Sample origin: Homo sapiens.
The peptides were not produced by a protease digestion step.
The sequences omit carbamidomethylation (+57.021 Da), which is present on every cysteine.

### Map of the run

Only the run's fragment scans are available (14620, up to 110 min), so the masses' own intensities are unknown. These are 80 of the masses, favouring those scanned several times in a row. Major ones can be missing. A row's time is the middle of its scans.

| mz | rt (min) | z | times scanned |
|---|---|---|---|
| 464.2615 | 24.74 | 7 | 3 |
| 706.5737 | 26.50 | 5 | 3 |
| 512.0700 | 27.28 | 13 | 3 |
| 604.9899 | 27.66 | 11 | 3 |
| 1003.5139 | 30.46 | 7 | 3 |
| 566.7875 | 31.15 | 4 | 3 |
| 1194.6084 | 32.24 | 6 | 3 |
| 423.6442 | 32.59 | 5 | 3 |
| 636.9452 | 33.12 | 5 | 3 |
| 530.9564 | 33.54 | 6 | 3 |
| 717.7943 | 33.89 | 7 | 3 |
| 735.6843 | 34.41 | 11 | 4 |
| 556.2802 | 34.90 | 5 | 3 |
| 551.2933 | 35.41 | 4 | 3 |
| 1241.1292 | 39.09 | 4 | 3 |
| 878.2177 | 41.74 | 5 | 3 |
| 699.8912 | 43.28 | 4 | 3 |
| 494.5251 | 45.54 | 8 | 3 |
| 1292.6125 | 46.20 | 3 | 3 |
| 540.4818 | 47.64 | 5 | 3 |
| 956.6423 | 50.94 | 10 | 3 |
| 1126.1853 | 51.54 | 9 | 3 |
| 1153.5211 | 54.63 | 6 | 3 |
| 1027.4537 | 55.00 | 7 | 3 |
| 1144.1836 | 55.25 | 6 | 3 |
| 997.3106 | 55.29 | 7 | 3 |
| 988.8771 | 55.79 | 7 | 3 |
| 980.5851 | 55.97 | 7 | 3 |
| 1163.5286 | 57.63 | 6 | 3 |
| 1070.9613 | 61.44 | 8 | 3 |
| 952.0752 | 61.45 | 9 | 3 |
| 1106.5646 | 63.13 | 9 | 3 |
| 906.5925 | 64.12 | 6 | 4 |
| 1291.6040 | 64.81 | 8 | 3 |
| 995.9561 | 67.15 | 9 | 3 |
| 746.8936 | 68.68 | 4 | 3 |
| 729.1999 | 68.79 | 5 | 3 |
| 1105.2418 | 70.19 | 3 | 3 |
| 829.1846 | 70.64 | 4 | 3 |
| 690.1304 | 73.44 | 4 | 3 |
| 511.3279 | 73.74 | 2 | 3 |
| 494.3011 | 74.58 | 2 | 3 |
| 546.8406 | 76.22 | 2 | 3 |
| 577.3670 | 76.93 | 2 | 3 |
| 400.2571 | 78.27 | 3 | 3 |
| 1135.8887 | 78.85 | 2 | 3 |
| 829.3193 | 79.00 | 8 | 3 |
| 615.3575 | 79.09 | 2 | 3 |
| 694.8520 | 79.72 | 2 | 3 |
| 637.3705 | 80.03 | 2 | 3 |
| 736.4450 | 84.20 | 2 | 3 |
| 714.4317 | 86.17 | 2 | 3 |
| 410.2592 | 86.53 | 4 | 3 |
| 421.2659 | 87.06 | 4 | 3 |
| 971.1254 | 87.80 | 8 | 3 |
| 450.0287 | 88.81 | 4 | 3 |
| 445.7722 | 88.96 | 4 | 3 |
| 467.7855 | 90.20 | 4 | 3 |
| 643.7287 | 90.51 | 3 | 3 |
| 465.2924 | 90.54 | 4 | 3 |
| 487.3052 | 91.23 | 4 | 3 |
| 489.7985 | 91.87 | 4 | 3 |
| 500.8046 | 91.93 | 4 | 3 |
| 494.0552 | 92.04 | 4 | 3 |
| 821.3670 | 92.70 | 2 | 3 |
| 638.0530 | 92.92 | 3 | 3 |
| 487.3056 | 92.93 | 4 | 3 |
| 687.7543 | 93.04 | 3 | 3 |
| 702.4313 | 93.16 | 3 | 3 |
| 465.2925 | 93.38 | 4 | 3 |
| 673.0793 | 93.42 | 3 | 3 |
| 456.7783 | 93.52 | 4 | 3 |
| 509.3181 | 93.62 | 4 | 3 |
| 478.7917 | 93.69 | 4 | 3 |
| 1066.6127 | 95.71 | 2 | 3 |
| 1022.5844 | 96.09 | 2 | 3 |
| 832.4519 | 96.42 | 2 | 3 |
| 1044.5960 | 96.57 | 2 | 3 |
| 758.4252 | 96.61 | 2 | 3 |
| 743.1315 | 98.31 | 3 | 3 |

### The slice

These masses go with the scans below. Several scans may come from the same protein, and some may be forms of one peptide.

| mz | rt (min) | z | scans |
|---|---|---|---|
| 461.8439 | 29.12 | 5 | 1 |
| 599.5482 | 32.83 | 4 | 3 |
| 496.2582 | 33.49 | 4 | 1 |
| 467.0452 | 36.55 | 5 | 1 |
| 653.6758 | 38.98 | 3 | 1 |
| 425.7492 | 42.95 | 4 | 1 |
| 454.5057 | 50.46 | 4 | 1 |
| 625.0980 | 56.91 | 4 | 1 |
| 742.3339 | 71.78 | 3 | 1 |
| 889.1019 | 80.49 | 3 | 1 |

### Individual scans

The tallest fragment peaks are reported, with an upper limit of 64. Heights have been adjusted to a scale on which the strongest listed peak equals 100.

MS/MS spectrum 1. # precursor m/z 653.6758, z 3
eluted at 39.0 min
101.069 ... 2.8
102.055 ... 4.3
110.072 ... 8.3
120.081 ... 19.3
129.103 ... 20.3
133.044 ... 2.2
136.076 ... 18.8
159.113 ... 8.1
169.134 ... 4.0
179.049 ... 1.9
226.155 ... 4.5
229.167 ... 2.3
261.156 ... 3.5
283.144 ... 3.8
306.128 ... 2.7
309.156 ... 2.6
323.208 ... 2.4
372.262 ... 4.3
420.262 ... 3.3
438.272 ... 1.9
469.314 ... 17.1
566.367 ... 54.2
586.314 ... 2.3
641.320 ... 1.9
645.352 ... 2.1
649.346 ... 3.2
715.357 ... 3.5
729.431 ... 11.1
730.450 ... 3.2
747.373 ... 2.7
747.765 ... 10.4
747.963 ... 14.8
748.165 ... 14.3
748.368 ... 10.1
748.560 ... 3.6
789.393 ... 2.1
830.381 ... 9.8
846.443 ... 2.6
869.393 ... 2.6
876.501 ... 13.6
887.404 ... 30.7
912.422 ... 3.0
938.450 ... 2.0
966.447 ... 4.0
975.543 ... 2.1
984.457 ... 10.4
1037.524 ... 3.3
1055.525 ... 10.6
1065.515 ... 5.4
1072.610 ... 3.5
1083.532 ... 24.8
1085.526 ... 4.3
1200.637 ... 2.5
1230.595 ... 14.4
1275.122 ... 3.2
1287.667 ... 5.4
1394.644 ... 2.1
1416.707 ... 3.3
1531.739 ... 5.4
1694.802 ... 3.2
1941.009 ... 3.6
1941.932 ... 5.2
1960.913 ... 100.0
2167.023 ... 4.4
Best match: GLRVCEDGPVFYPPPKK 99%
Source protein: Ribonuclease T2 (RNASET2, O00584)
Fragment assignments: {"102.055": "Imm-E", "120.081": "Imm-F", "129.103": "y1-H2O", "133.044": "Imm-C(cam)", "136.076": "Imm-Y", "226.155": "int. PK", "323.208": "int. PPK", "372.262": "y3", "420.262": "int. PPPK", "469.314": "y4", "566.367": "y5", "586.314": "b5", "715.357": "b6", "729.431": "y6", "830.381": "b7", "869.393": "b8-H2O", "876.501": "y7", "887.404": "b8", "966.447": "b9-H2O", "984.457": "b9", "1055.525": "a10", "1065.515": "b10-H2O", "1083.532": "b10", "1230.595": "b11"}

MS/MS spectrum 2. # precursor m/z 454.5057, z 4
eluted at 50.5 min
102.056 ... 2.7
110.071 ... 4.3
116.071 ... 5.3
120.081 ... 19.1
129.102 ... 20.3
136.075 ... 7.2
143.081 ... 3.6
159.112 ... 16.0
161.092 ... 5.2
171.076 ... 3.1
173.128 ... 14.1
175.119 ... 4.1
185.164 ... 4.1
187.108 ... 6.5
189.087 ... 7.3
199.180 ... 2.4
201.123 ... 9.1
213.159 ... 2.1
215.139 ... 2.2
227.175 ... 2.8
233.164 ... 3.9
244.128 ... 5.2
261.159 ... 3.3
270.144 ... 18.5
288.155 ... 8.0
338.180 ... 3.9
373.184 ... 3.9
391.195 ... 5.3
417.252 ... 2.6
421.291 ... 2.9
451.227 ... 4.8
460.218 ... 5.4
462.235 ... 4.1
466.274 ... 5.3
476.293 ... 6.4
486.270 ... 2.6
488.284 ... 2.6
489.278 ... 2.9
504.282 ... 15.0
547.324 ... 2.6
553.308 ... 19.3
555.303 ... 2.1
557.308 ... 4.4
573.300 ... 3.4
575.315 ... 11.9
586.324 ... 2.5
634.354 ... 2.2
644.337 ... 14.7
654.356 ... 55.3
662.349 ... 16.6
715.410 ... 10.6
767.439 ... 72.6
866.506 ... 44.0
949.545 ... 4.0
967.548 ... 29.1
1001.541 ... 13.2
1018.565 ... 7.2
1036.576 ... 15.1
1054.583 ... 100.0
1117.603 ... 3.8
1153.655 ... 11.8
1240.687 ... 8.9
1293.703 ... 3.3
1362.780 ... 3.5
Best match: DKFLASVSTVLTSKYR 98%
Source protein: Hemoglobin subunit alpha (HBA1, P69905) (or a close relative)
Fragment assignments: {"120.081": "Imm-F", "136.075": "Imm-Y", "159.112": "int. SV-CO", "161.092": "int. ST-CO", "171.076": "int. ST-H2O", "173.128": "int. TV-CO", "175.119": "y1", "185.164": "int. VL-CO", "187.108": "int. SV", "189.087": "int. ST", "201.123": "int. TV", "213.159": "int. VL", "215.139": "int. LT", "233.164": "int. FL-CO", "244.128": "b2", "261.159": "int. FL", "270.144": "int. VST-H2O", "288.155": "int. VST", "338.180": "y2", "373.184": "b3-H2O", "391.195": "b3", "466.274": "y3", "486.270": "b4-H2O", "504.282": "b4", "547.324": "a5", "553.308": "y4", "557.308": "b5-H2O", "575.315": "b5", "634.354": "a6", "644.337": "b6-H2O", "654.356": "y5", "662.349": "b6", "767.439": "y6", "866.506": "y7", "949.545": "y8-H2O", "967.548": "y8", "1036.576": "y9-H2O", "1054.583": "y9", "1153.655": "y10", "1240.687": "y11", "1293.703": "y12-H2O"}

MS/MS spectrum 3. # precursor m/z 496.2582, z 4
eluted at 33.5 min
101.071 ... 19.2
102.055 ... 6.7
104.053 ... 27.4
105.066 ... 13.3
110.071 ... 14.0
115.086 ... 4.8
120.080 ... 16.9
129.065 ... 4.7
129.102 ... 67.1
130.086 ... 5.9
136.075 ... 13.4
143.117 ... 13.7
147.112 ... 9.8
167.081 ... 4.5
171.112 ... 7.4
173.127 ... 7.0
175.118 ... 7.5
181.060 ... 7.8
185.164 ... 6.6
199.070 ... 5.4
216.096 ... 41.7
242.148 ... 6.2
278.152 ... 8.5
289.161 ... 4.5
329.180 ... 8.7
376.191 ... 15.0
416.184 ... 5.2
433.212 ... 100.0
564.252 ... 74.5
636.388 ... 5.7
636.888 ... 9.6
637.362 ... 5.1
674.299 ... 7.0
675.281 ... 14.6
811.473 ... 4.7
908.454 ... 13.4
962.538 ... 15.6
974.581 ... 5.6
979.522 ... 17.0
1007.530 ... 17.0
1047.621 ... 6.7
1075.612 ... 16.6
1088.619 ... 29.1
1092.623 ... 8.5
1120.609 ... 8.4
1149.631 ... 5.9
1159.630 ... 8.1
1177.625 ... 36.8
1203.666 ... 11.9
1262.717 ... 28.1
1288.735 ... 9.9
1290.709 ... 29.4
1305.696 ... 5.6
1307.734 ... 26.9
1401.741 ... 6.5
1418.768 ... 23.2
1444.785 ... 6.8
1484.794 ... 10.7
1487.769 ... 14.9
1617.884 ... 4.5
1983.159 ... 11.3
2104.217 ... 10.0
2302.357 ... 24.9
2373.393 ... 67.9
Best match: SQLQEGKHVIGLQMGSNR 90%
Source protein: Transgelin (TAGLN, Q01995)
Fragment assignments: {"101.071": "Imm-Q", "102.055": "Imm-E", "104.053": "Imm-M", "110.071": "Imm-H", "143.117": "int. IG-CO", "171.112": "int. IG", "175.118": "y1", "199.070": "b2-NH3", "216.096": "b2", "242.148": "int. QL", "289.161": "y2", "329.180": "b3", "376.191": "y3", "416.184": "y4-NH3", "433.212": "y4", "564.252": "y5", "674.299": "y6-H2O", "675.281": "y6-NH3", "908.454": "b8", "979.522": "a9", "1007.530": "b9", "1120.609": "b10", "1149.631": "a11", "1177.625": "b11", "1262.717": "a12", "1290.709": "b12", "1401.741": "b13-NH3", "1418.768": "b13"}

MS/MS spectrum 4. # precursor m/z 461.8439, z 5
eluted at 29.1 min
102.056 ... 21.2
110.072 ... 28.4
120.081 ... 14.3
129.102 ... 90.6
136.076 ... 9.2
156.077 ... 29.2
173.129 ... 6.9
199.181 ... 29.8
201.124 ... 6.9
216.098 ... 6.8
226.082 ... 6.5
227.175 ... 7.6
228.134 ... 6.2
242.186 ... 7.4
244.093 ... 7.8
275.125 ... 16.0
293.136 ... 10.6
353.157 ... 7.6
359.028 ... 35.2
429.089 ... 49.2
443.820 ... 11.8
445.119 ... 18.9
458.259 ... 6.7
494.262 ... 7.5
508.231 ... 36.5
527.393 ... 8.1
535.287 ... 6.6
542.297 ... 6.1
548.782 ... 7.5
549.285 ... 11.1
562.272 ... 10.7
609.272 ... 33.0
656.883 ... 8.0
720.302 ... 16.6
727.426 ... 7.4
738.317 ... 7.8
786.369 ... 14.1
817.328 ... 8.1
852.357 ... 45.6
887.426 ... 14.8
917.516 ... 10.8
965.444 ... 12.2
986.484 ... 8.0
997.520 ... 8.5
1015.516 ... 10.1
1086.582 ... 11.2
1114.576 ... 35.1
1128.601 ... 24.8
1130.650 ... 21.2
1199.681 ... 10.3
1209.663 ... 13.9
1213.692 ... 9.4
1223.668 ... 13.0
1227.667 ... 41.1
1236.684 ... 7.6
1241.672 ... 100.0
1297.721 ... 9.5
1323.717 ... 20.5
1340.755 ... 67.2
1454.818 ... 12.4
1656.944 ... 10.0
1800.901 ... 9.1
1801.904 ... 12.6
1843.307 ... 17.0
Best match: LIKTVETRDGQVINETSQHH 90%
Source protein: Vimentin (VIM, P08670)
Fragment assignments: {"102.056": "Imm-E", "110.072": "Imm-H", "156.077": "y1", "199.181": "a2", "227.175": "b2", "275.125": "y2-H2O", "293.136": "y2", "353.157": "int. SQH", "458.259": "int. KTVE", "508.231": "y4", "609.272": "y5", "720.302": "y6-H2O", "727.426": "b13 2+", "738.317": "y6", "852.357": "y7", "965.444": "y8", "1223.668": "b11-H2O", "1323.717": "b12-NH3", "1340.755": "b12"}

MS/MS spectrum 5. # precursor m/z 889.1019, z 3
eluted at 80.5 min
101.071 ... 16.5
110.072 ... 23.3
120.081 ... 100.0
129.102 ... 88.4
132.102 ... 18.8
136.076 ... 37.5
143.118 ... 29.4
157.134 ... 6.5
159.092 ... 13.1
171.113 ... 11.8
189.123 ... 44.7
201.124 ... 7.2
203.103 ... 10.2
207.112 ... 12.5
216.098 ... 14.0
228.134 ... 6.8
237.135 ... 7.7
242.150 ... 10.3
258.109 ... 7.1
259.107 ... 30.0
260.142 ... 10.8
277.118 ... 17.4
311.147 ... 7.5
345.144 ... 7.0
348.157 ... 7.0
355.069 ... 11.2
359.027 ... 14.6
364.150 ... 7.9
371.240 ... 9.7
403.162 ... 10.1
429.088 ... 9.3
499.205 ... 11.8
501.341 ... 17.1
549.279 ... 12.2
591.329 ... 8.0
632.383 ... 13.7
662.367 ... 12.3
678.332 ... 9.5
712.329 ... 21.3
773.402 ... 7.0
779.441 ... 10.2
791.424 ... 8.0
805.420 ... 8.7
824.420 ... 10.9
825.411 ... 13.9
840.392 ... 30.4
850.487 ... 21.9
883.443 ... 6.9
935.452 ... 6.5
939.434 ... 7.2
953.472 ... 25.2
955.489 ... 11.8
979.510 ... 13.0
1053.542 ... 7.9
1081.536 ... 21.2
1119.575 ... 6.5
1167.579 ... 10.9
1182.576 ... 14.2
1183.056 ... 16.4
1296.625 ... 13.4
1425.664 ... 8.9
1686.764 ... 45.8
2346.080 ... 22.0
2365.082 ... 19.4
Best match: [Acetyl]-SFSGKYQLQSQENFEAFMKAIGL 99%
Source protein: Fatty acid-binding protein, liver (FABP1, P07148)
Fragment assignments: {"101.071": "Imm-Q", "120.081": "Imm-F", "132.102": "y1", "136.076": "Imm-Y", "171.113": "y2-H2O", "189.123": "y2", "216.098": "int. QS", "242.150": "int. QL", "258.109": "int. QE", "259.107": "b2-H2O", "260.142": "int. MK", "277.118": "b2", "348.157": "b6-NH3 2+", "364.150": "b3", "403.162": "b4-H2O", "501.341": "y5", "632.383": "y6", "712.329": "b6", "779.441": "y7", "840.392": "b7", "850.487": "y8", "935.452": "b8-H2O", "953.472": "b8", "1053.542": "a9", "1081.536": "b9", "1296.625": "b11", "1425.664": "b12", "1686.764": "b14", "2346.080": "b20-H2O"}

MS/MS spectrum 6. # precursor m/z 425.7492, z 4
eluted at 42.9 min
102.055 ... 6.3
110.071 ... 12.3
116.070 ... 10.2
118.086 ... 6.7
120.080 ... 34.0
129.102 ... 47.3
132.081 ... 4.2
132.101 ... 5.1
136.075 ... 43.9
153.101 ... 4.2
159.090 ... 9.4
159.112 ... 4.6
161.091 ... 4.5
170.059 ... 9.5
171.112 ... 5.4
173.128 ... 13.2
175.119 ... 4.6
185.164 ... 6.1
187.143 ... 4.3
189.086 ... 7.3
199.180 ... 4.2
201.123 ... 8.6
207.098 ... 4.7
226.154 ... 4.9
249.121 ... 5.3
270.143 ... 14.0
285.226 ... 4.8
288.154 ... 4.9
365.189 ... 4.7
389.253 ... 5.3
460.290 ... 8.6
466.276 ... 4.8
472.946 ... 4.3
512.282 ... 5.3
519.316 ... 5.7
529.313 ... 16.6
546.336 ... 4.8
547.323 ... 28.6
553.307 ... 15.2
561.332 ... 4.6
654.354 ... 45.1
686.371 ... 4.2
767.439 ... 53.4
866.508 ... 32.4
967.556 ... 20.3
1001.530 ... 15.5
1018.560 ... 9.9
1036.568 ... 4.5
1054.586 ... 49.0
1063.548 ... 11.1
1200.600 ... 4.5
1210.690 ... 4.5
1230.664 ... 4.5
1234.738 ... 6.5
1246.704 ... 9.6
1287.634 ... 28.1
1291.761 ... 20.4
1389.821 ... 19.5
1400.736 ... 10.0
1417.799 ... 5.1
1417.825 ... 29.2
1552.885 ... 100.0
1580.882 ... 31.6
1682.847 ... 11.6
Against scan 2, this peptide measures about 115.03 Da lighter. Shared peaks include scan 2's y1, y3, y4, y5, y6, y7, y8 and y9. Shifted by that mass: scan 2's b4 to 389.253 (b3 here), b5 to 460.290 (b4 here), b6 to 547.323 (b5 here).
Best match: KFLASVSTVLTSKYR 99%
Source protein: Hemoglobin subunit alpha (HBA1, P69905) (or a close relative)
Fragment assignments: {"120.080": "Imm-F", "136.075": "Imm-Y", "175.119": "y1", "270.143": "int. VST-H2O", "288.154": "int. VST", "389.253": "b3", "460.290": "b4", "466.276": "y3", "529.313": "b5-H2O", "547.323": "b5", "553.307": "y4", "654.354": "y5", "767.439": "y6", "866.508": "y7", "967.556": "y8", "1036.568": "y9-H2O", "1054.586": "y9"}

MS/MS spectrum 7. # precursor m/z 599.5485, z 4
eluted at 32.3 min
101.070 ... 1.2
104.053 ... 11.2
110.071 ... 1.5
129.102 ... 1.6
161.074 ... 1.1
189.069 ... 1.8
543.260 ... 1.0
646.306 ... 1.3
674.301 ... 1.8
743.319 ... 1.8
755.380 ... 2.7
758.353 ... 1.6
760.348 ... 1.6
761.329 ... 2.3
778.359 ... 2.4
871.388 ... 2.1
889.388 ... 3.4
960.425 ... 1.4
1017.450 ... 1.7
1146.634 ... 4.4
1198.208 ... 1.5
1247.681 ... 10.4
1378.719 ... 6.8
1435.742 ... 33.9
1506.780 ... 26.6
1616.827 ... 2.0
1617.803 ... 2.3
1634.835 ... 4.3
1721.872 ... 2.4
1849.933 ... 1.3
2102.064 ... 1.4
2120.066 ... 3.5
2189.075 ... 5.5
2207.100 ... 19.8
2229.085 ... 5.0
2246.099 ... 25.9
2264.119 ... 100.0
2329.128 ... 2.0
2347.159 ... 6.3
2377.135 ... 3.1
Best match: MGSNRGASQAGMTGYGRPRQIIS 99%
Source protein: Transgelin (TAGLN, Q01995)
Fragment assignments: {"101.070": "Imm-Q", "104.053": "Imm-M", "161.074": "a2", "189.069": "b2", "646.306": "a7", "674.301": "b7", "743.319": "b8-H2O", "755.380": "y22 3+", "761.329": "b8", "871.388": "b9-H2O", "889.388": "b9", "960.425": "b10", "1017.450": "b11", "1146.634": "y10", "1247.681": "y11", "1378.719": "y12", "1435.742": "y13", "1506.780": "y14", "1616.827": "y15-H2O", "1617.803": "y15-NH3", "1634.835": "y15", "1721.872": "y16", "1849.933": "y18", "2102.064": "y20-H2O", "2120.066": "y20", "2189.075": "y21-H2O", "2207.100": "y21", "2246.099": "y22-H2O", "2264.119": "y22"}

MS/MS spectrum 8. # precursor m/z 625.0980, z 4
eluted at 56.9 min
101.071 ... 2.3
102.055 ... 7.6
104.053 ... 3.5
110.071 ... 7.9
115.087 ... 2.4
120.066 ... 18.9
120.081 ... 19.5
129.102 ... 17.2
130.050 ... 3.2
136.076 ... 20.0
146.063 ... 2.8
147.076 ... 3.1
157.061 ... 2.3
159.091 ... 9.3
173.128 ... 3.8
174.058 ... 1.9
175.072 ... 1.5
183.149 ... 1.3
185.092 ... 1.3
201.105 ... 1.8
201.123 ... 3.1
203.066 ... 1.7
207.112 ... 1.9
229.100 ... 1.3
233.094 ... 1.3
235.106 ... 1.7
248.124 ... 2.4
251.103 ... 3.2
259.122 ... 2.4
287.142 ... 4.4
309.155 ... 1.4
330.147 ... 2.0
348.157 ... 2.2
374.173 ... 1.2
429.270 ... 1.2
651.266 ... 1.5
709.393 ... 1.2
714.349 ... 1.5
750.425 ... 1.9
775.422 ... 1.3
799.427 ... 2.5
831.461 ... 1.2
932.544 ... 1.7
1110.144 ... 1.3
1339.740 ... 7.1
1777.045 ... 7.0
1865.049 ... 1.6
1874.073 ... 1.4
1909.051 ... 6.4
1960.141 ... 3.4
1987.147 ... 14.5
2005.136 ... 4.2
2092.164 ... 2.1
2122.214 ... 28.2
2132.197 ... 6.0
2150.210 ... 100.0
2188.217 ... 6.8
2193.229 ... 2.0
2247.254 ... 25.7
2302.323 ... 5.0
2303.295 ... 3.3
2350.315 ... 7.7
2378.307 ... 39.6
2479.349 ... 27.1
Best match: [Acetyl]-MLSPKDILRKDLKLVHGYPMT 90%
Source protein: Sulfotransferase 1B1 (SULT1B1, O43704)
Fragment assignments: {"102.055": "y1-H2O", "104.053": "Imm-M", "110.071": "Imm-H", "120.066": "y1", "136.076": "Imm-Y", "146.063": "a1", "173.128": "int. LS-CO", "174.058": "b1", "185.092": "int. SP", "201.105": "int. PM-CO", "201.123": "int. LS", "229.100": "int. PM", "233.094": "y2-H2O", "251.103": "y2", "287.142": "b2", "330.147": "y3-H2O", "348.157": "y3", "374.173": "b3", "714.349": "b6", "1339.740": "b11", "1987.147": "b17", "2122.214": "a18", "2132.197": "b18-H2O", "2150.210": "b18", "2193.229": "y19-H2O", "2247.254": "b19", "2350.315": "a20", "2378.307": "b20"}

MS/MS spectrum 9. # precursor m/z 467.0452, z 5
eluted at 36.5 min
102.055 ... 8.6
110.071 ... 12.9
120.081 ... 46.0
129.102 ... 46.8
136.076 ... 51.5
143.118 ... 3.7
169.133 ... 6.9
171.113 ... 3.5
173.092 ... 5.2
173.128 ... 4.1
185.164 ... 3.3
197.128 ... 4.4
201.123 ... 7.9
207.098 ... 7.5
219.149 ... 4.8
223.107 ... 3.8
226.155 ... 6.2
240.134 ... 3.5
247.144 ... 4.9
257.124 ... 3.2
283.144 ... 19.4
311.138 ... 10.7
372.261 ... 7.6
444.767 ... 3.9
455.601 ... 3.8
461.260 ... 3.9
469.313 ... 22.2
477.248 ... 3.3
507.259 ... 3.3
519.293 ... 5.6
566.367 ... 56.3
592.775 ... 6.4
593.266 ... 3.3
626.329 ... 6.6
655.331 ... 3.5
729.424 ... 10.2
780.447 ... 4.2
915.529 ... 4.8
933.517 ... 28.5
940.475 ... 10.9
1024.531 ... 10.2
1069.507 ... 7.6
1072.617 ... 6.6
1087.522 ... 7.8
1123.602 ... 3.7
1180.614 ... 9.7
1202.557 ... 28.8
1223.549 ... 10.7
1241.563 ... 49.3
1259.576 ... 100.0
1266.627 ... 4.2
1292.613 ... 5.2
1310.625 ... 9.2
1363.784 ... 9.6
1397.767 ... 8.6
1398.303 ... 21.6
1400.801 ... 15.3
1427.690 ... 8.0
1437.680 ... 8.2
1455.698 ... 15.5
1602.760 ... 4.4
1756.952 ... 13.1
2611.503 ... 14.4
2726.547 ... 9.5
Compared with scan 1, the neutral mass is about 372.18 Da heavier. Recurring here: scan 1's y3, y4, y5 and y6. Shifted by that mass: scan 1's b6 to 1087.522 (b9 here), b7 to 1202.557 (b10 here), b8 to 1259.576 (b11 here), b10 to 1455.698 (b13 here), b11 to 1602.760 (b14 here).
Best match: ESRGLRVCEDGPVFYPPPKK 90%
Source protein: Ribonuclease T2 (RNASET2, O00584)
Fragment assignments: {"102.055": "a1", "120.081": "Imm-F", "129.102": "y1-H2O", "136.076": "Imm-Y", "143.118": "int. GL-CO", "169.133": "int. PV-CO", "171.113": "int. GL", "197.128": "int. PV", "219.149": "int. VF-CO", "226.155": "int. PK", "247.144": "int. VF", "283.144": "int. FY-CO", "311.138": "int. FY", "372.261": "y3", "469.313": "y4", "507.259": "int. PVFY", "566.367": "y5", "592.775": "b10-H2O 2+", "593.266": "b10-NH3 2+", "729.424": "y6", "780.447": "b7-H2O", "940.475": "b8-H2O", "1069.507": "b9-H2O", "1072.617": "y9", "1087.522": "b9", "1202.557": "b10", "1241.563": "b11-H2O", "1259.576": "b11", "1437.680": "b13-H2O", "1455.698": "b13", "1602.760": "b14"}

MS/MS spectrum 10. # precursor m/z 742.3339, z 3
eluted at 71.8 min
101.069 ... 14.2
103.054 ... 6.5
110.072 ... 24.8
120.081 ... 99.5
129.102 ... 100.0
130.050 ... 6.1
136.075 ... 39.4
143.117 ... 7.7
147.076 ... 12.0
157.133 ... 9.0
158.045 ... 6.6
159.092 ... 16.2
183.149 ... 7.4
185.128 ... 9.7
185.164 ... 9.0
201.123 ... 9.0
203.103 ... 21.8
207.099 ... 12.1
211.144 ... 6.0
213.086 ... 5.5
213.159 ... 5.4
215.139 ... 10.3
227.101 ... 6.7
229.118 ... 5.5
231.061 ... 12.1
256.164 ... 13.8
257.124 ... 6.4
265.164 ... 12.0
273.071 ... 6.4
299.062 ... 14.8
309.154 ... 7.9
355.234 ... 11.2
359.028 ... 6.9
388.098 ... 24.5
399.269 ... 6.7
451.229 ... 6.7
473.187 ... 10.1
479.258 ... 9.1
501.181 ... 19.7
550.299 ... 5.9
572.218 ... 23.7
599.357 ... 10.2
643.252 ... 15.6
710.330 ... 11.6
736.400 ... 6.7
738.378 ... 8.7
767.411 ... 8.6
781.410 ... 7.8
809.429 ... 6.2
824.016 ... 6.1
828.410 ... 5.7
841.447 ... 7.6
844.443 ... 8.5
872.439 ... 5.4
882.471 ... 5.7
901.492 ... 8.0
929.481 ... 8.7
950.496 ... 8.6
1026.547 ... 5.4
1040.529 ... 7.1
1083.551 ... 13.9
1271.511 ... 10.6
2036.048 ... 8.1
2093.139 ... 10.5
Best match: [Acetyl]-DDDIAALVVDNGSGMCKAGFAG 90%
Source protein: Actin, cytoplasmic 1 (ACTB, P60709)
Fragment assignments: {"120.081": "Imm-F", "130.050": "a1", "147.076": "y2", "158.045": "b1", "256.164": "int. IAA", "273.071": "b2", "355.234": "int. AALV", "388.098": "b3", "473.187": "a4", "501.181": "b4", "550.299": "y6", "572.218": "b5", "643.252": "b6", "710.330": "y7", "1271.511": "y13"}

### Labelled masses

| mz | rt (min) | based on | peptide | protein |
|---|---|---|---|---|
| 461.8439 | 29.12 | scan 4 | LIKTVETRDGQVINETSQHH | VIM |
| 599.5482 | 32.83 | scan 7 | MGSNRGASQAGMTGYGRPRQIIS | TAGLN |
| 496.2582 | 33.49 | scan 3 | SQLQEGKHVIGLQMGSNR | TAGLN |
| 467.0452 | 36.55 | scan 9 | ESRGLRVCEDGPVFYPPPKK | RNASET2 |
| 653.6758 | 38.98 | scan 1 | GLRVCEDGPVFYPPPKK | RNASET2 |
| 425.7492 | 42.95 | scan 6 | KFLASVSTVLTSKYR | HBA1 (or a close relative) |
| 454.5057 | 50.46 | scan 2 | DKFLASVSTVLTSKYR | HBA1 (or a close relative) |
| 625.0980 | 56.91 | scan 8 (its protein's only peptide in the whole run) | [Acetyl]-MLSPKDILRKDLKLVHGYPMT | SULT1B1 (rests on one peptide) |
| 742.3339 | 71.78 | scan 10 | [Acetyl]-DDDIAALVVDNGSGMCKAGFAG | ACTB |
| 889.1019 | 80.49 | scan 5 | [Acetyl]-SFSGKYQLQSQENFEAFMKAIGL | FABP1 |

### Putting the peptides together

- Scans 1 and 9: 2 peptides of Ribonuclease T2 (RNASET2, O00584). These scans cover residues 234-253 of its 256 residues.
- Scans 2 and 6: 2 peptides of Hemoglobin subunit alpha (HBA1, P69905). These scans cover residues 127-142 of its 142 residues.
- Scans 3 and 7: 2 peptides of Transgelin (TAGLN, Q01995). These scans cover residues 166-201 of its 201 residues.